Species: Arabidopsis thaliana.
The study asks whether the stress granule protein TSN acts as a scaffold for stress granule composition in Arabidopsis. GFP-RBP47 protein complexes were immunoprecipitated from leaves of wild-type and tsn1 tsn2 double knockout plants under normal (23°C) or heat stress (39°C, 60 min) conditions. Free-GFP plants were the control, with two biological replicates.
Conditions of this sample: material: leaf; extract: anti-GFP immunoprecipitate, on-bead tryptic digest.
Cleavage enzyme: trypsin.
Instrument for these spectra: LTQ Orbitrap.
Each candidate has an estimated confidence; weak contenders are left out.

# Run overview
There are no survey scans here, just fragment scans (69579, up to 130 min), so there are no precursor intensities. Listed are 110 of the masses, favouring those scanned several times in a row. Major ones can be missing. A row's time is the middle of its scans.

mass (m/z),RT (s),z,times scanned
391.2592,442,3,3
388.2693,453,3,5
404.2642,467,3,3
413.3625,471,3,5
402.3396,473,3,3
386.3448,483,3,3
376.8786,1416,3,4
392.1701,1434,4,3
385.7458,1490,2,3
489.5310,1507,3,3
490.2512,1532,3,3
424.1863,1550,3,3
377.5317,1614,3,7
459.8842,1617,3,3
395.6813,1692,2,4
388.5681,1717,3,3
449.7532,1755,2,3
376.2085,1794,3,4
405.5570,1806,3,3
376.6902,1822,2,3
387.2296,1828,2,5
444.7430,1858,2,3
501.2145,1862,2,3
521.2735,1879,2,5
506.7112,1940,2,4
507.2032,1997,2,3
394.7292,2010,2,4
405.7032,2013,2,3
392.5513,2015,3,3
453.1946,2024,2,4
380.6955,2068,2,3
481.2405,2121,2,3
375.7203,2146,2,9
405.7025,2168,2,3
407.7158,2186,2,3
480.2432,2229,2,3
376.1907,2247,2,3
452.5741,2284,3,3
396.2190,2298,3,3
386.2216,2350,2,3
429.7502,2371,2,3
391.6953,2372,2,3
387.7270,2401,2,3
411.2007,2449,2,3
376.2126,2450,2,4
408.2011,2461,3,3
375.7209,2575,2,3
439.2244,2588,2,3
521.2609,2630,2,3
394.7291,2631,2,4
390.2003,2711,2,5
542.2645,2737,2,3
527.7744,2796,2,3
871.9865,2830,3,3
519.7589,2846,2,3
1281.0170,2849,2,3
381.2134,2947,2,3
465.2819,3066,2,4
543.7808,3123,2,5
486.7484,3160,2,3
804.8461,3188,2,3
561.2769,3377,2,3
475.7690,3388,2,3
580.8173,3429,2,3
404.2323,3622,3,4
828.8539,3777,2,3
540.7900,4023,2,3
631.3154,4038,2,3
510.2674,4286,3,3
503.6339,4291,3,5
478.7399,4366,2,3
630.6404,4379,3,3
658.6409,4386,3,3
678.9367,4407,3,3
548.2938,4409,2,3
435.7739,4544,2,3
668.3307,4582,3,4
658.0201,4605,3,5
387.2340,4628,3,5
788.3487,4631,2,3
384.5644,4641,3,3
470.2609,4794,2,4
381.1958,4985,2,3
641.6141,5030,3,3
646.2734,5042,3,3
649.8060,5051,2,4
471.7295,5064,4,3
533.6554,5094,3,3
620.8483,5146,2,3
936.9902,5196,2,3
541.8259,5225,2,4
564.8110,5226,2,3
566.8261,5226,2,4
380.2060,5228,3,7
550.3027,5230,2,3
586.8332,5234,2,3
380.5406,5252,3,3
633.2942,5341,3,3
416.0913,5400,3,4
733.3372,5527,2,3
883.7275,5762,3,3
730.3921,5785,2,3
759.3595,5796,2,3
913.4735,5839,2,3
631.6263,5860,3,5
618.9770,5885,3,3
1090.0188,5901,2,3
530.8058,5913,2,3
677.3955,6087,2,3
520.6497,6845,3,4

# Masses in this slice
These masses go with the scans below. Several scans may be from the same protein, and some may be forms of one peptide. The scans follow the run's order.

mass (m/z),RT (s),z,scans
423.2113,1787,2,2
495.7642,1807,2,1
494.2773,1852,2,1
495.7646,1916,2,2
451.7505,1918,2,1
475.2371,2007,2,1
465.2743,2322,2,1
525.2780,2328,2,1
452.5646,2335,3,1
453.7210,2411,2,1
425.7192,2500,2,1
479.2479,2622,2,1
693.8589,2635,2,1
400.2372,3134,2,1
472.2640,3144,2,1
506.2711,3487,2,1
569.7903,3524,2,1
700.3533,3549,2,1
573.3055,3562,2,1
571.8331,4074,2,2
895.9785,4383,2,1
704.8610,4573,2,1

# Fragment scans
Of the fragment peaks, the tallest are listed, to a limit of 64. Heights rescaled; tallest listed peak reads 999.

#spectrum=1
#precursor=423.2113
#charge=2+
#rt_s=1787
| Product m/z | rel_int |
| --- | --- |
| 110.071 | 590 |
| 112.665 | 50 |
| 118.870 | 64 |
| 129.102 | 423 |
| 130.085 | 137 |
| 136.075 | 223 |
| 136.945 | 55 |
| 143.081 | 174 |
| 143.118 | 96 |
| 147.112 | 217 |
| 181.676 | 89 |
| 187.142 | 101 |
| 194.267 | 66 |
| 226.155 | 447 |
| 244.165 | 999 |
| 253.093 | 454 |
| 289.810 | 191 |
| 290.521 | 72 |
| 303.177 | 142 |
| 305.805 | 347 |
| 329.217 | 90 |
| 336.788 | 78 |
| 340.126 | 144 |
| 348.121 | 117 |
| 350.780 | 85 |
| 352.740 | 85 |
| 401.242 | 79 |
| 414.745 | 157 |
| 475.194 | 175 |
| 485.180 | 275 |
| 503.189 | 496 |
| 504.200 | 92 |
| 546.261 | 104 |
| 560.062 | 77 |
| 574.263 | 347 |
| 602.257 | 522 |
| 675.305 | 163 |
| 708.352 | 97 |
Peaks accounted for: 110.07: imm(H) | 129.10: y1-H2O+ | 130.09: y1-NH3+ | 136.08: imm(Y) | 147.11: y1+ | 226.16: y2-H2O+ | 244.17: y2+ | 253.09: b2+ | 340.13: b3+ | 475.19: a4+ | 485.18: b4-H2O+ | 503.19: b4+ | 574.26: a5+ | 602.26: b5+ | 708.35: y6+
First choice: HDSYVPK - confident, 99%

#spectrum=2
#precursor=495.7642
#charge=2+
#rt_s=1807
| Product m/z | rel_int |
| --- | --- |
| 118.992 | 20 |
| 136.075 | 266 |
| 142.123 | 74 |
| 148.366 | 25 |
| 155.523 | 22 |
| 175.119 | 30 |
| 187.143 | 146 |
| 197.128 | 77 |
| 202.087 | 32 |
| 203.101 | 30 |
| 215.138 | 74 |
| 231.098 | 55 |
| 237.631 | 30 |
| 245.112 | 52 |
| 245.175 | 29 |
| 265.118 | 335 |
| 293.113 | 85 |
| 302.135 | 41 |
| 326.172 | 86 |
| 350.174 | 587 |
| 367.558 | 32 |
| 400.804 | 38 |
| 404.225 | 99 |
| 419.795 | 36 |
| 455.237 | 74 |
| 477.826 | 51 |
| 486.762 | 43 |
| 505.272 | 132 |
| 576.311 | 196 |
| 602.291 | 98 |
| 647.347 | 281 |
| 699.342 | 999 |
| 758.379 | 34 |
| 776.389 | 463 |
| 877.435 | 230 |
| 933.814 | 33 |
Peaks accounted for: 175.12: y1+ | 187.14: a2+ | 197.13: b2-H2O+ | 215.14: b2+ | 302.14: TEA internal | 326.17: b3-H2O+ | 404.23: y4+ | 486.76: p-H2O++ | 505.27: y5+ | 576.31: y6+ | 647.35: y7+ | 758.38: y8-H2O+ | 776.39: y8+ | 877.44: y9+
First choice: ITEAATGTAR - confident, 99%

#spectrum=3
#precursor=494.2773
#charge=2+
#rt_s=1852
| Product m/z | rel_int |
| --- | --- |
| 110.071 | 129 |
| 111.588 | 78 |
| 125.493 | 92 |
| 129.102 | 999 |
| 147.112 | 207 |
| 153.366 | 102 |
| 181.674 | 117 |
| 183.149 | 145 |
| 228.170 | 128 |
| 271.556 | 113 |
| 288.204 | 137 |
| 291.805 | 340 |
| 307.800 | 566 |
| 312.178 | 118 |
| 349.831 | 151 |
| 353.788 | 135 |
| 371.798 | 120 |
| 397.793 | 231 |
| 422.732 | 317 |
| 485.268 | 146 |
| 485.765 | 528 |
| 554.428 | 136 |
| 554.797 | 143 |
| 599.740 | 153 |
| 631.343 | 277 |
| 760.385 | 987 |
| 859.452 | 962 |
Peaks accounted for: 129.10: y1-H2O+ | 147.11: y1+ | 228.17: b2+ | 312.18: b6-H2O++ | 485.27: p-H2O++ | 485.77: p-NH3++ | 631.34: y6+ | 760.39: y7+ | 859.45: y8+
First choice: KVEGLNAEK - confident, 98%

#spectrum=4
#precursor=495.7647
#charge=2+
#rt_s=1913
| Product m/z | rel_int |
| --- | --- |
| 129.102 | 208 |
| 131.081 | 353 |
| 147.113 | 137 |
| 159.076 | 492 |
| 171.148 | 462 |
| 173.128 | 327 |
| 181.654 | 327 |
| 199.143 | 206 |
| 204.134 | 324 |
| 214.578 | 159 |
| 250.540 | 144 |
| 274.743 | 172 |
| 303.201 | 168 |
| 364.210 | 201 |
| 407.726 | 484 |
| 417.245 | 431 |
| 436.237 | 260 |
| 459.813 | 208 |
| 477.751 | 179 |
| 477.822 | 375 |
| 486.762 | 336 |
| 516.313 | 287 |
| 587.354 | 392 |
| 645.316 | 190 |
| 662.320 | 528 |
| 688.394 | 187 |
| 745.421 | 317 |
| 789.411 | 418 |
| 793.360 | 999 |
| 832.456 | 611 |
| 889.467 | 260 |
Peaks accounted for: 129.10: y1-H2O+ | 131.08: a2+ | 147.11: y1+ | 159.08: b2+ | 204.13: y2+ | 303.20: y3+ | 364.21: y8-H2O++ | 407.73: y9-H2O++ | 417.25: y4+ | 436.24: y10-H2O++ | 486.76: p-H2O++ | 516.31: y5+ | 587.35: y6+ | 688.39: y7+ | 745.42: y8+ | 832.46: y9+ | 889.47: y10+
First choice: TGSGTAVNVGK - confident, 99%

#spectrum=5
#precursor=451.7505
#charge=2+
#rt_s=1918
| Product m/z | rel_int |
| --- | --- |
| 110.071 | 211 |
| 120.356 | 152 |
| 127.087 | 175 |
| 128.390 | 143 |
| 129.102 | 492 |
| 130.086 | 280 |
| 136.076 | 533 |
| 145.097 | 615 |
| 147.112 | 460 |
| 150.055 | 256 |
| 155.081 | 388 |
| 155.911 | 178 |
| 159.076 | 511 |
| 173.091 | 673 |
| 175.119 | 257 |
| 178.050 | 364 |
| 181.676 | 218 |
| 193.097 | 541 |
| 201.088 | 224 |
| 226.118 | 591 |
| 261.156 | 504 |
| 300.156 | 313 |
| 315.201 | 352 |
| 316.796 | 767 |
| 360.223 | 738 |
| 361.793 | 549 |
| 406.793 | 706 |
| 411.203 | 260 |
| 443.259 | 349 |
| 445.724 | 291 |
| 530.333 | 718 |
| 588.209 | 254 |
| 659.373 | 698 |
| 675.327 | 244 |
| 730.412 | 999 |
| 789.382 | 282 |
Peaks accounted for: 129.10: y1-H2O+ | 130.09: y1-NH3+ | 145.10: a2+ | 147.11: y1+ | 155.08: b2-H2O+ | 173.09: b2+ | 201.09: AE internal | 226.12: b3-H2O+ | 261.16: y2+ | 300.16: EAV internal | 360.22: y3+ | 530.33: y5+ | 659.37: y6+ | 730.41: y7+
First choice: ATAEAVVNK - confident, 99%

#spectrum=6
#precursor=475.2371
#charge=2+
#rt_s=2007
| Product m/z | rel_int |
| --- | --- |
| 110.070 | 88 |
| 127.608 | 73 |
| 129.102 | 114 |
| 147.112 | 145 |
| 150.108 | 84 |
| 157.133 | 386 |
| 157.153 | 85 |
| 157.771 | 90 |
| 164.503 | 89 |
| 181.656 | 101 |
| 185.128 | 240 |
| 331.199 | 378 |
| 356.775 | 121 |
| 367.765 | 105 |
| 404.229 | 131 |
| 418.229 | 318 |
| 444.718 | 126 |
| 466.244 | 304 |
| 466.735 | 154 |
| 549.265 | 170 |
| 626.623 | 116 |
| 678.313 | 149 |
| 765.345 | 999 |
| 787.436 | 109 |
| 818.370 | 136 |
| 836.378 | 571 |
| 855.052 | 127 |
Peaks accounted for: 129.10: y1-H2O+ | 147.11: y1+ | 157.13: a2+ | 185.13: b2+ | 331.20: y3+ | 418.23: y4+ | 549.27: y5+ | 678.31: y6+ | 765.35: y7+ | 818.37: y8-H2O+ | 836.38: y8+
First choice: IASEMSPSK - confident, 99%

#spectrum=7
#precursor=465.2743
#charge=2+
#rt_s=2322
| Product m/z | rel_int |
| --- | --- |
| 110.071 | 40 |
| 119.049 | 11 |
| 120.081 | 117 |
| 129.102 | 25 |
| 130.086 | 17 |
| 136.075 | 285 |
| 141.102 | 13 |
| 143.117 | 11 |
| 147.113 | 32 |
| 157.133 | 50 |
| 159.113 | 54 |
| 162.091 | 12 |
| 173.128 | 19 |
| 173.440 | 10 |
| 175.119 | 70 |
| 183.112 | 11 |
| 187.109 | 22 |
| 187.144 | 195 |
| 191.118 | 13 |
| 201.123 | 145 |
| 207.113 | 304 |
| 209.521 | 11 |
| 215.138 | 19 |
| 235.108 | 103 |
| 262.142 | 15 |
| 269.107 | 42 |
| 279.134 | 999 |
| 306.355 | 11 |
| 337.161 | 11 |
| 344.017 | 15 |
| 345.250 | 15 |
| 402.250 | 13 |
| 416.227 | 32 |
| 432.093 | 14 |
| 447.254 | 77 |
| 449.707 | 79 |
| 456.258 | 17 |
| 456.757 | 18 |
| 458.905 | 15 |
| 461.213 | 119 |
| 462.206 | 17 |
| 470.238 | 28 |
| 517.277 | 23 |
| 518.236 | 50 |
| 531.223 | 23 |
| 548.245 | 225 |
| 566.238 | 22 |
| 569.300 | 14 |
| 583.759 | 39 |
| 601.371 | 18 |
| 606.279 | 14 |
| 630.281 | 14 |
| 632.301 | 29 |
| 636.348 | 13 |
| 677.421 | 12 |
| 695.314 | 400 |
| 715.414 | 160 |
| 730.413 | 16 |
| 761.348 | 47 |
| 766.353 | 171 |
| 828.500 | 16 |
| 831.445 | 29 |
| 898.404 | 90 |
Peaks accounted for: 129.10: y1-H2O+ | 130.09: y1-NH3+ | 147.11: y1+ | 187.14: a2+ | 215.14: b2+ | 345.25: y3+ | 456.76: p-NH3++ | 601.37: y5+ | 715.41: y6+ | 828.50: y7+
First choice: TLNQQVVK - probable, 90%

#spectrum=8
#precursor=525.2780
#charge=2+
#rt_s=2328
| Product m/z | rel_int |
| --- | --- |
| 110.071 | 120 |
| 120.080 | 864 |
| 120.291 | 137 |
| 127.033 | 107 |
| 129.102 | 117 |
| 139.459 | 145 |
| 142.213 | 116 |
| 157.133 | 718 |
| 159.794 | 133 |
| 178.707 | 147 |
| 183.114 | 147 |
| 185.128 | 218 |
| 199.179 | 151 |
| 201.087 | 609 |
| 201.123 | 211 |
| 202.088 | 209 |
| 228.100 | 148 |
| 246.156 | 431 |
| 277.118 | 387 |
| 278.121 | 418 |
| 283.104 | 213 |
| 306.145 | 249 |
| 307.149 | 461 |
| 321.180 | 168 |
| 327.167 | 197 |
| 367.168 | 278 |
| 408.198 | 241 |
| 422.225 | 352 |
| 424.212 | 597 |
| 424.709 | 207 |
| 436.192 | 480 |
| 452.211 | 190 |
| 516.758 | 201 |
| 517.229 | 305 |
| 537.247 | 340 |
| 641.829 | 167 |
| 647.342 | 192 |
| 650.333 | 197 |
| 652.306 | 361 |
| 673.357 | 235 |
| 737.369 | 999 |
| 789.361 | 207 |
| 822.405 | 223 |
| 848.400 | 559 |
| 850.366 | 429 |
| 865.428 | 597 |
Peaks accounted for: 129.10: y1-H2O+ | 157.13: a2+ | 185.13: b2+ | 321.18: y3+ | 422.23: y4+ | 424.21: y8-H2O++ | 424.71: y8-NH3++ | 516.76: p-NH3++ | 537.25: y5+ | 650.33: y6+ | 737.37: y7+ | 848.40: y8-NH3+ | 865.43: y8+
First choice: ALQSIDTSSK - confident, 99%

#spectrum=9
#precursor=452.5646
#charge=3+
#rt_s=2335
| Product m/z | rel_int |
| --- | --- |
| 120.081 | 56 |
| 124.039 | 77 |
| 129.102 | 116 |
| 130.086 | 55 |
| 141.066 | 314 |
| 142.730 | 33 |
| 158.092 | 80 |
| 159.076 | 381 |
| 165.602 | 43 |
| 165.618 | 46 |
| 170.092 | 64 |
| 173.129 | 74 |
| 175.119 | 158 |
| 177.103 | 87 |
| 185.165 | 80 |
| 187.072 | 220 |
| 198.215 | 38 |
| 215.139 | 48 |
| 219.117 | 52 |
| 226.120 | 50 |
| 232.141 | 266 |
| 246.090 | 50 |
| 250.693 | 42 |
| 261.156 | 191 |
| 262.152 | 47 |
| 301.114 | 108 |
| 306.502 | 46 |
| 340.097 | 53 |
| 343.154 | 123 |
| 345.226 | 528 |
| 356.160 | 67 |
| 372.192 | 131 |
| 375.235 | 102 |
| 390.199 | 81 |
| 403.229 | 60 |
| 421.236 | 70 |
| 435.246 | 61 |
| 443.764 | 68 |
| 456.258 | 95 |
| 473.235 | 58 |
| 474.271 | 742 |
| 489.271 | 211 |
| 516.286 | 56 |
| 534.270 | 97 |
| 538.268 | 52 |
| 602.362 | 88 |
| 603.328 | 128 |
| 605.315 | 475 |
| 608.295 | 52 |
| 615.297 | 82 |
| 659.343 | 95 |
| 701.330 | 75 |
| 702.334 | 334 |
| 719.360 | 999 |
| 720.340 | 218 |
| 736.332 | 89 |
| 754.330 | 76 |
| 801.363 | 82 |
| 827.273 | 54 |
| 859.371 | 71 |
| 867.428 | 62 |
Peaks accounted for: 129.10: y1-H2O+ | 130.09: y1-NH3+ | 215.14: a2+ | 226.12: b4++ | 261.16: y2+ | 372.19: y3-H2O+ | 390.20: y3+ | 489.27: y4+ | 538.27: b5+ | 602.36: y5+ | 736.33: b7-H2O+ | 754.33: b7+ | 867.43: b8+
First choice: LEHASSEIVENK - probable, 90%

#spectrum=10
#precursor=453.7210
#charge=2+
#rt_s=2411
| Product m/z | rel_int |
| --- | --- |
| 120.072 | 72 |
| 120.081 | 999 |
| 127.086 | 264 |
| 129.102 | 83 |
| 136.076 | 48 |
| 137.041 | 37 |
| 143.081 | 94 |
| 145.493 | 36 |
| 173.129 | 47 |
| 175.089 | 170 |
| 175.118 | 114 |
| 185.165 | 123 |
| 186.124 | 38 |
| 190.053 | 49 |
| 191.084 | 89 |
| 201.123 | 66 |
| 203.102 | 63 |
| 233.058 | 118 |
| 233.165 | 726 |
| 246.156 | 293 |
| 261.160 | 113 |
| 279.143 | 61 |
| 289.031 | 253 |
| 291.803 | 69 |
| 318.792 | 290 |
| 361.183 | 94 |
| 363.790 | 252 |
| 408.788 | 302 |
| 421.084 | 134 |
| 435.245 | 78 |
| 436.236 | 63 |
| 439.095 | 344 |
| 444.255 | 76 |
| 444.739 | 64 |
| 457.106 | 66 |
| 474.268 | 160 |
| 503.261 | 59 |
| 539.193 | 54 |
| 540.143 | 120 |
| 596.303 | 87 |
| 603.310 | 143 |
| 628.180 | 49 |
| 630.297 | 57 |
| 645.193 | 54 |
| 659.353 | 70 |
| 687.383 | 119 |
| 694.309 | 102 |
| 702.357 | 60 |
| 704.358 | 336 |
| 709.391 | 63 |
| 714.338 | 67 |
Peaks accounted for: 175.09: a2+ | 175.12: y1+ | 246.16: y2+ | 361.18: y3+ | 474.27: y4+ | 603.31: y5+ | 704.36: y6+
First choice: AMTEIDAR - confident, 99%

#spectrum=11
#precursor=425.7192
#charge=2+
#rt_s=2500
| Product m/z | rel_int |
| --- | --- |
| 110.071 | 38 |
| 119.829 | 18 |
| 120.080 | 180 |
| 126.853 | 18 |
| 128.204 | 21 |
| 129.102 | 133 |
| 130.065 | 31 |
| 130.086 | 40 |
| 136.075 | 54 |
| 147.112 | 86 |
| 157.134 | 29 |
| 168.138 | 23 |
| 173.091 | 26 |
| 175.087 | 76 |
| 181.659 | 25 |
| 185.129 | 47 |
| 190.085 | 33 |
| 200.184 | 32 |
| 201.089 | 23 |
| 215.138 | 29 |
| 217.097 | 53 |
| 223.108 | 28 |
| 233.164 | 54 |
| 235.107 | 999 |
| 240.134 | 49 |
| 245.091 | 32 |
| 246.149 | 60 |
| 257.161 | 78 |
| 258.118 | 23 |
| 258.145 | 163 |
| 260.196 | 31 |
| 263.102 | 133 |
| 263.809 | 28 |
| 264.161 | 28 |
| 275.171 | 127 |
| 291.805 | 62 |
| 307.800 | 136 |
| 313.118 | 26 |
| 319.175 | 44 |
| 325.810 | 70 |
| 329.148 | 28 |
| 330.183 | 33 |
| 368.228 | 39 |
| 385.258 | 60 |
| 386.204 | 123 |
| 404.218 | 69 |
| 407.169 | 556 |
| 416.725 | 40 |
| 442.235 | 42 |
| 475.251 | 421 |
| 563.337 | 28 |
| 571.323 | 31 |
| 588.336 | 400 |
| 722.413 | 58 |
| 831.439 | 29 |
Peaks accounted for: 120.08: imm(F) | 129.10: y1-H2O+ | 130.09: y1-NH3+ | 147.11: y1+ | 157.13: IA-CO internal | 173.09: AE-CO internal | 185.13: IA internal | 201.09: AE internal | 235.11: a2+ | 245.09: b2-H2O+ | 257.16: y2-H2O+ | 258.15: y2-NH3+ | 263.10: b2+ | 275.17: y2+ | 329.15: AEQ internal | 386.20: y3-H2O+ | 404.22: y3+ | 475.25: y4+ | 588.34: y5+
First choice: DFIAEQK - confident, 99%

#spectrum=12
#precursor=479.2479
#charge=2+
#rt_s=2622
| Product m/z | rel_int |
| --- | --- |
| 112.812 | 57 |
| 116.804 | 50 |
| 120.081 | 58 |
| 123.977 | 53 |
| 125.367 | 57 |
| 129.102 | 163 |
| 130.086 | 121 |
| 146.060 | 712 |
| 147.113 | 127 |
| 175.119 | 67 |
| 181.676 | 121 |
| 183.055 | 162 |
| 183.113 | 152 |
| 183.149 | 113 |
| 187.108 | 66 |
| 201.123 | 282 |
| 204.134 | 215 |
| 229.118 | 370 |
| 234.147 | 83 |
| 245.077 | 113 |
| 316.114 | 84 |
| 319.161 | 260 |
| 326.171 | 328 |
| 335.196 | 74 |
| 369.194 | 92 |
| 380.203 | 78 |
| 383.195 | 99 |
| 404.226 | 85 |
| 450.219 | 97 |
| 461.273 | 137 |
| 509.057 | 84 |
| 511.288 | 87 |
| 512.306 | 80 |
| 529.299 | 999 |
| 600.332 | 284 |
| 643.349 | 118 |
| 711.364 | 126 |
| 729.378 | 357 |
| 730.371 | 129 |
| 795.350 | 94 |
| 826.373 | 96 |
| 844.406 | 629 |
Peaks accounted for: 129.10: y1-H2O+ | 130.09: y1-NH3+ | 147.11: y1+ | 187.11: y2-NH3+ | 201.12: a2+ | 204.13: y2+ | 229.12: b2+ | 245.08: DE internal | 316.11: DEA internal | 319.16: y3+ | 326.17: PLD internal | 383.20: PLDG internal | 511.29: y5-H2O+ | 529.30: y5+ | 600.33: y6+ | 711.36: y7-H2O+ | 729.38: y7+ | 844.41: y8+
First choice: IDEAPLDGK - confident, 99%

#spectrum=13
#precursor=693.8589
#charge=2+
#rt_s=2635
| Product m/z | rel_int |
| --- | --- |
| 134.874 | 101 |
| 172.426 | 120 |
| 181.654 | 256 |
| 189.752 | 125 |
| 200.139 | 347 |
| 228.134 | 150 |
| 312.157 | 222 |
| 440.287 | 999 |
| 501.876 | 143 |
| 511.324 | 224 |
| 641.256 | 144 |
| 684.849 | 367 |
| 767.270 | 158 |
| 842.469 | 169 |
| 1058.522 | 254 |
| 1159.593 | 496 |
Peaks accounted for: 200.14: a2+ | 228.13: b2+ | 312.16: b3-NH3+ | 440.29: y4+ | 511.32: y5+ | 684.85: p-H2O++ | 842.47: y8+ | 1058.52: y10+ | 1159.59: y11+
First choice: QVTTDTTEAPPVK - probable, 90%

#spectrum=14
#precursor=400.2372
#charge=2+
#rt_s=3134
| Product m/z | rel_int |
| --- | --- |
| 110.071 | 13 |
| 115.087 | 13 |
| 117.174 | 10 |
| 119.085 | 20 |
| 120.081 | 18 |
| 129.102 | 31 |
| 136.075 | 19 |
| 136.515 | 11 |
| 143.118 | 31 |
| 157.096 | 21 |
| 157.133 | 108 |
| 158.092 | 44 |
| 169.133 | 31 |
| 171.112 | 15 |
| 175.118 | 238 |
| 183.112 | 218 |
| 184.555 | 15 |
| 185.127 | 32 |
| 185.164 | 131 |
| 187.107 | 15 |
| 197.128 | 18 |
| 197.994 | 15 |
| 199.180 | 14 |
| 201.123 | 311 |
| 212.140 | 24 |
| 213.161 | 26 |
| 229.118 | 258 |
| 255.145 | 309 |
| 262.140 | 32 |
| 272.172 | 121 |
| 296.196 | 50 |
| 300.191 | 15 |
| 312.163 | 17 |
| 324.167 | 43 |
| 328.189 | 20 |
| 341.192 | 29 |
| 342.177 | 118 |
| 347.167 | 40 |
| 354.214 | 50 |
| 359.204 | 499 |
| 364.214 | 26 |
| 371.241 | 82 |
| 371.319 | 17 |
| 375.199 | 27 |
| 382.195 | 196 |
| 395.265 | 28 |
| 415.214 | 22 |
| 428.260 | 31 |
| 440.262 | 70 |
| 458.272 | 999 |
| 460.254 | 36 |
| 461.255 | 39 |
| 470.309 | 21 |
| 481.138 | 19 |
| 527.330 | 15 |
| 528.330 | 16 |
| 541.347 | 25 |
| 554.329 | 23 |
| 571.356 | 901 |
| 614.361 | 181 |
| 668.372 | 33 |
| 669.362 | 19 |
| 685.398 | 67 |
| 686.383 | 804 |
Peaks accounted for: 158.09: y1-NH3+ | 175.12: y1+ | 185.16: VL-CO internal | 187.11: VS internal | 201.12: a2+ | 213.16: VL internal | 229.12: b2+ | 255.15: y2-NH3+ | 272.17: y2+ | 300.19: LVS internal | 341.19: y3-H2O+ | 342.18: y3-NH3+ | 359.20: y3+ | 440.26: y4-H2O+ | 458.27: y4+ | 554.33: y5-NH3+ | 571.36: y5+
First choice: EVLVSPR - confident, 99%

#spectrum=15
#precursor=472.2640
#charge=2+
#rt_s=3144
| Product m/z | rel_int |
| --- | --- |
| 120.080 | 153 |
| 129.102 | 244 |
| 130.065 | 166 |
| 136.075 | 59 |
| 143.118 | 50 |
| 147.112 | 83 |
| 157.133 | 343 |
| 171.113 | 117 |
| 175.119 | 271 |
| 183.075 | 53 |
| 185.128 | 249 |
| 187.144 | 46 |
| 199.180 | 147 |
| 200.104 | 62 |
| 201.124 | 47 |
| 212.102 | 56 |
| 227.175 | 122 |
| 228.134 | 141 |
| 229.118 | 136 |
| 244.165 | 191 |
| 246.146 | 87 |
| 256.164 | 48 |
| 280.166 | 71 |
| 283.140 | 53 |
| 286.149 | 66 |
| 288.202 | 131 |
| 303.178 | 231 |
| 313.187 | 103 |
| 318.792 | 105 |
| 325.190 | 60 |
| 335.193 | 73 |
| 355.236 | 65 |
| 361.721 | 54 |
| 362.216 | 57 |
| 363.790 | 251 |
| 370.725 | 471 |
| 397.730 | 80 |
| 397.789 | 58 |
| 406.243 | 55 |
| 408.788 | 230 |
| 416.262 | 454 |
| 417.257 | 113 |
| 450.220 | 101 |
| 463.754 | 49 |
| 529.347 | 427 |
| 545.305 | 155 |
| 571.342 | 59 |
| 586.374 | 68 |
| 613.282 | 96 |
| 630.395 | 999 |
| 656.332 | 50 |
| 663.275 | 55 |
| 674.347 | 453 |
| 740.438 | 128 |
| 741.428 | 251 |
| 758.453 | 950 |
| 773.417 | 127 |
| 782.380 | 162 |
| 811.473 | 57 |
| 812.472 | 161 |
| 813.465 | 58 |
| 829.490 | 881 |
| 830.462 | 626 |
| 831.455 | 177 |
Peaks accounted for: 143.12: a2+ | 171.11: b2+ | 175.12: y1+ | 288.20: y2+ | 463.75: p-NH3++ | 545.31: y4+ | 656.33: b6+ | 674.35: y5+ | 773.42: y6+
First choice: LGVEQELR - probable, 90%
Apparently also in the isolation window: IAQTLLQR (2+, m/z 471.79): 185.13: b2+ | 303.18: y2+ | 313.19: b3+ | 416.26: y3+ | 529.35: y4+ | 630.40: y5+ | 758.45: y6+ | 829.49: y7+

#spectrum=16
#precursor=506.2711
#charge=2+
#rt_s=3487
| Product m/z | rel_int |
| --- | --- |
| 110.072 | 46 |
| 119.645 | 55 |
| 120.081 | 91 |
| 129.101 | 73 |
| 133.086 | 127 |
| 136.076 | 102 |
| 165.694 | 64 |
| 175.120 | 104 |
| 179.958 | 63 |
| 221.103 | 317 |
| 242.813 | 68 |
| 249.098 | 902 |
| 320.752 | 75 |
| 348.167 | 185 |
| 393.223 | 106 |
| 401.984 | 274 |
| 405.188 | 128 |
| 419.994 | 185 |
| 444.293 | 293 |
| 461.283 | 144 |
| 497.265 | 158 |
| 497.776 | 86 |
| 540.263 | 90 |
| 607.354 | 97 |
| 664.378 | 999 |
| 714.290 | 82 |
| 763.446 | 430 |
Peaks accounted for: 110.07: imm(H) | 136.08: imm(Y) | 175.12: y1+ | 221.10: a2+ | 249.10: b2+ | 348.17: b3+ | 405.19: b4+ | 444.29: y4+ | 497.27: p-H2O++ | 607.35: y5+ | 664.38: y6+ | 763.45: y7+
First choice: [Gln->pyro-Glu]-QHVGYGLVR - confident, 99%

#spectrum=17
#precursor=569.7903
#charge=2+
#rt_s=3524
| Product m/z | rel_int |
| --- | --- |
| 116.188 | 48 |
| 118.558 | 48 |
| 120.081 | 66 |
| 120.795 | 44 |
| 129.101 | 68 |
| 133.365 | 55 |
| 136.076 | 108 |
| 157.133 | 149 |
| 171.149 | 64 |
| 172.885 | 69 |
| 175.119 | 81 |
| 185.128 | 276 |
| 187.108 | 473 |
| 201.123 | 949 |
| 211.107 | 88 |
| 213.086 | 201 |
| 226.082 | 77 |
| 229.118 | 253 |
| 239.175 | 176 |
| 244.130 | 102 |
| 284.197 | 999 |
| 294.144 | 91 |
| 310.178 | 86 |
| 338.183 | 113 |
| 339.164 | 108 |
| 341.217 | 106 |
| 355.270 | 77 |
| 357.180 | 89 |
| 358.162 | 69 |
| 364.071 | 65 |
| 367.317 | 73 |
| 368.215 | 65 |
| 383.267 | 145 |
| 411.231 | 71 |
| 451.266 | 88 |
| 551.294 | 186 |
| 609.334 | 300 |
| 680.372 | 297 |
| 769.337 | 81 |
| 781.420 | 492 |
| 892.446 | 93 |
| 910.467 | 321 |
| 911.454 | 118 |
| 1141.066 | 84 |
Peaks accounted for: 136.08: imm(Y) | 157.13: AI-CO internal | 175.12: y1+ | 185.13: AI internal | 201.12: a2+ | 211.11: b2-H2O+ | 229.12: b2+ | 338.18: y2+ | 358.16: b3+ | 451.27: y3+ | 609.33: y5+ | 680.37: y6+ | 781.42: y7+ | 892.45: y8-H2O+ | 910.47: y8+
First choice: DLETASAIYR - confident, 99%

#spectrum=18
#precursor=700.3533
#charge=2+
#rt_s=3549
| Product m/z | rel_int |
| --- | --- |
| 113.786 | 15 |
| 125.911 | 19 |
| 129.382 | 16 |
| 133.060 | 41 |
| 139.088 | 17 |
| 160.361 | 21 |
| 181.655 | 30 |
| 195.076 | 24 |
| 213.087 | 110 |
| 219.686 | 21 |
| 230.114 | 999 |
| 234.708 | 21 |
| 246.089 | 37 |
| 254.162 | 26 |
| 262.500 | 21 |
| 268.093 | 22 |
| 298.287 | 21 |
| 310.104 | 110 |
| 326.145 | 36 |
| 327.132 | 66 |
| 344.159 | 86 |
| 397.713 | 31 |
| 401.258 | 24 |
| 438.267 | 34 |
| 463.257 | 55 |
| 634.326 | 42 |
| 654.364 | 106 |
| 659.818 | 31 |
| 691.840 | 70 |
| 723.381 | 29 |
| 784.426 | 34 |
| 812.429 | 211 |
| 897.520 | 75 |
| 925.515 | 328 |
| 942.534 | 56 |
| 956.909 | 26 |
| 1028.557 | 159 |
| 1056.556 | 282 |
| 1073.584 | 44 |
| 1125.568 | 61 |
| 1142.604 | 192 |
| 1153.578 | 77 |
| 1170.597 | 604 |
Peaks accounted for: 133.06: y1+ | 213.09: y2-NH3+ | 230.11: y2+ | 254.16: b2+ | 326.15: y3-H2O+ | 327.13: y3-NH3+ | 344.16: y3+ | 397.71: b8-H2O++ | 463.26: b9++ | 634.33: b12++ | 654.36: b6+ | 691.84: p-NH3++ | 723.38: b7-H2O+ | 812.43: b8+ | 897.52: a9+ | 925.52: b9+ | 1028.56: a10+ | 1056.56: b10+ | 1142.60: a11+ | 1153.58: b11-NH3+ | 1170.60: b11+
First choice: RPITADSALMNPN - confident, 99%

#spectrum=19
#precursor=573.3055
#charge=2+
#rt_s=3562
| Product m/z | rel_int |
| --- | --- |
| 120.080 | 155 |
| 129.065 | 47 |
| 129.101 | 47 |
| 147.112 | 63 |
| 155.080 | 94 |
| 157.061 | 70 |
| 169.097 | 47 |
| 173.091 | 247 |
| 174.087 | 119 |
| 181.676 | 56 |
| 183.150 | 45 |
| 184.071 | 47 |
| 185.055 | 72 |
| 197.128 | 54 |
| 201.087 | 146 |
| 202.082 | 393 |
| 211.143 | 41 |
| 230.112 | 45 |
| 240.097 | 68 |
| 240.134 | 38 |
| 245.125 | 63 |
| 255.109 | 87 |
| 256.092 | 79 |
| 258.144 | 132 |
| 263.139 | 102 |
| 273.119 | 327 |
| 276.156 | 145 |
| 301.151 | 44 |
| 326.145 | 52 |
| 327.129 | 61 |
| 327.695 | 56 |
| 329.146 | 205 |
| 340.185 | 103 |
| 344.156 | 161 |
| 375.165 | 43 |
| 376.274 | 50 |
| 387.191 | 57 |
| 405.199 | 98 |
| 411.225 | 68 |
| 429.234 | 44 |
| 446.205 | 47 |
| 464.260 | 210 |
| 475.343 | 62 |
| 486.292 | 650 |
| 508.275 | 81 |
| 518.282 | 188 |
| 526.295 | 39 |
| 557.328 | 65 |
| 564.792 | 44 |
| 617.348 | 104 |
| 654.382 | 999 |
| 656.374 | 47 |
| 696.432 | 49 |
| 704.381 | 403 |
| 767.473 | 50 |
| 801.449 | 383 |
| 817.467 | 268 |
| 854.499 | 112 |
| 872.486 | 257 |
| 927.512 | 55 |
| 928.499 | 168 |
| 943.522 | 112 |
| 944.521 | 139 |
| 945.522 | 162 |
Peaks accounted for: 129.10: y1-H2O+ | 147.11: y1+ | 173.09: a2+ | 201.09: b2+ | 258.14: y2-H2O+ | 276.16: y2+ | 301.15: a3+ | 329.15: b3+ | 387.19: y3-H2O+ | 405.20: y3+ | 429.23: SVLE internal | 464.26: y8-H2O++ | 518.28: y4+ | 564.79: p-NH3++ | 617.35: y5+ | 704.38: y6+ | 817.47: y7+ | 927.51: y8-H2O+ | 928.50: y8-NH3+ | 945.52: y8+
First choice: AEQLSVLEEK - confident, 99%

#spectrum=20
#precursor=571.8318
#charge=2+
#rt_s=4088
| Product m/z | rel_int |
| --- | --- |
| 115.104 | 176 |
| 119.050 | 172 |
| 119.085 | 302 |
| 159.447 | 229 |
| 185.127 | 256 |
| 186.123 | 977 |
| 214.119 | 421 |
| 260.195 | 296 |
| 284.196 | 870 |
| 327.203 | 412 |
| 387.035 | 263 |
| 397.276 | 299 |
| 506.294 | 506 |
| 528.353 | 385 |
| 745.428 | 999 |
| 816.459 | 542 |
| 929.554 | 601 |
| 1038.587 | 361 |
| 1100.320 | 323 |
Peaks accounted for: 185.13: LA internal | 186.12: a2+ | 214.12: b2+ | 284.20: VLA internal | 327.20: b3+ | 506.29: y4+ | 745.43: y7+ | 816.46: y8+ | 929.55: y9+
First choice: NVLAPAAPYVK - probable, 90%

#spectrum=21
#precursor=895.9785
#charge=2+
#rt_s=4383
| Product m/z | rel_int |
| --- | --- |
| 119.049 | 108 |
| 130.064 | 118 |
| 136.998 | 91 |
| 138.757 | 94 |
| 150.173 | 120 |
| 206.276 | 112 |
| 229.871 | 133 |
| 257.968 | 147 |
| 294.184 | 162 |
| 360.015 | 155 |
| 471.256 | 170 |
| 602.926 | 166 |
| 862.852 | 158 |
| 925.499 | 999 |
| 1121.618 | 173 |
Peaks accounted for: 294.18: y2+ | 471.26: b6+ | 925.50: b10+
First choice: AAAAVSSNPRTVEEIFK at M+1 - unlikely, 30%; alternatively something else - likely, 70%

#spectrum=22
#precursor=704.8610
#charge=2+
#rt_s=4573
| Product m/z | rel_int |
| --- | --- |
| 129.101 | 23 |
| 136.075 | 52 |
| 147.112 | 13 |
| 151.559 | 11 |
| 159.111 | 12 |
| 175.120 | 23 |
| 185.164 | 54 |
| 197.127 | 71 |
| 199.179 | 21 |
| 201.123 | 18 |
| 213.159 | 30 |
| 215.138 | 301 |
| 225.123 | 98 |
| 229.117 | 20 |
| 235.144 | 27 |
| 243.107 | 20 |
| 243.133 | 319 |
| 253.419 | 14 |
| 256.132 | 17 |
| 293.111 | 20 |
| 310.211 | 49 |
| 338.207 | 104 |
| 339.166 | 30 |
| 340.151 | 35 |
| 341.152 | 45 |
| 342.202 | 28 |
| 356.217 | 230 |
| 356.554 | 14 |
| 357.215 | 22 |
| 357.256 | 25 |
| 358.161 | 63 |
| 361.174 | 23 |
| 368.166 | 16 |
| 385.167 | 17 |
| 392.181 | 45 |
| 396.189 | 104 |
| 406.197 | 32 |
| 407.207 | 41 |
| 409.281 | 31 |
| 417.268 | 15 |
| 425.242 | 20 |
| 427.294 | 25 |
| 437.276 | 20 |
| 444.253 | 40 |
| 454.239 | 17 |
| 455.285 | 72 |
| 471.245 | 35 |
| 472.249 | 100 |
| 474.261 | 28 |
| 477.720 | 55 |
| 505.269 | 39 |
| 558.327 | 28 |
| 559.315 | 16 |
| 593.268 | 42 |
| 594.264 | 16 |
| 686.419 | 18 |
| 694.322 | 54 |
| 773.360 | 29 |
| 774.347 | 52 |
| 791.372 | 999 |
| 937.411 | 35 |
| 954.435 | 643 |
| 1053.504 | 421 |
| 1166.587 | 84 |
Peaks accounted for: 136.08: imm(Y) | 175.12: y1+ | 185.16: IV-CO internal | 213.16: IV internal | 215.14: a2+ | 225.12: b2-H2O+ | 243.13: b2+ | 338.21: b3-H2O+ | 356.22: b3+ | 396.19: y7++ | 407.21: y3+ | 427.29: a4+ | 437.28: b4-H2O+ | 455.29: b4+ | 477.72: y8++ | 593.27: y5+ | 694.32: y6+ | 773.36: y7-H2O+ | 774.35: y7-NH3+ | 791.37: y7+ | 937.41: y8-NH3+ | 954.44: y8+ | 1053.50: y9+ | 1166.59: y10+
First choice: ELIVYPTGETMR - confident, 99%

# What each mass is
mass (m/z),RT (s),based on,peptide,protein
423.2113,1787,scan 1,HDSYVPK,LUC7RL
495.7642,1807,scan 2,ITEAATGTAR,WEB1
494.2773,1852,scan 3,KVEGLNAEK,LUC7RL
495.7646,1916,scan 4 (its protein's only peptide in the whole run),TGSGTAVNVGK,RD22 (rests on one peptide)
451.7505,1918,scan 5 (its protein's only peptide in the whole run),ATAEAVVNK,argininosuccinate lyase (A0A7G2F6K8) (rests on one peptide)
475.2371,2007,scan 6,IASEMSPSK,Ribosomal RNA processing protein 1 homolog (A0A178U9N3)
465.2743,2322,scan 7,TLNQQVVK,ESM1
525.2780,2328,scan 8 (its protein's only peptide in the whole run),ALQSIDTSSK,16S rRNA processing protein RimM family (A0A5S9YCN4) (rests on one peptide)
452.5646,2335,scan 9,LEHASSEIVENK,CHR4
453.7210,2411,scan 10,AMTEIDAR,hypothetical protein (A0A7G2ERR2)
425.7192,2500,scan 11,DFIAEQK,LUC7RL
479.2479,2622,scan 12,IDEAPLDGK,RNJ
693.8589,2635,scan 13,QVTTDTTEAPPVK,LFNR1
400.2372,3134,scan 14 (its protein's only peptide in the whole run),EVLVSPR,MAPKKK14 (A0A178VSA5) (rests on one peptide)
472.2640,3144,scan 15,LGVEQELR,WEB1 (or a close relative)
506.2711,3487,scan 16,[Gln->pyro-Glu]-QHVGYGLVR,LUC7RL
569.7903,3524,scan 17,DLETASAIYR,CHC1 (or a close relative)
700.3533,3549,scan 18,RPITADSALMNPN,CHC1 (or a close relative)
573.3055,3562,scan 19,AEQLSVLEEK,LUC7RL
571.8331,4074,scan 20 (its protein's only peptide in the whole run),NVLAPAAPYVK,SIR (rests on one peptide)
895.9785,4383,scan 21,AAAAVSSNPRTVEEIFK at M+1 (only a guess),"AL2, if the peptide is right"
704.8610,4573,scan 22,ELIVYPTGETMR,ESM1

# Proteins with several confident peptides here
- Scans 1, 3, 11, 16 and 19: 5 peptides of Arginine-aspartate-rich RNA binding protein-like (LUC7RL, P94088). These scans cover residues 78-84, 128-137, 163-171 and 218-233 of its 334 residues.
- Scans 2 and 15: 2 peptides of Protein WEAK CHLOROPLAST MOVEMENT UNDER BLUE LIGHT 1 (WEB1, O48724). These scans cover residues 122-131 and 712-719 of its 807 residues. 1 of the peptides could also come from a close relative.
- Scans 7 and 22: 2 peptides of GDSL esterase/lipase ESM1 (ESM1, Q9LJG3). These scans cover residues 130-137 and 355-366 of its 392 residues.
- Scans 17 and 18: 2 peptides of Clathrin heavy chain 1 (CHC1, Q0WNJ6). These scans cover residues 64-76 and 299-308 of its 1705 residues. Each could also come from a close relative.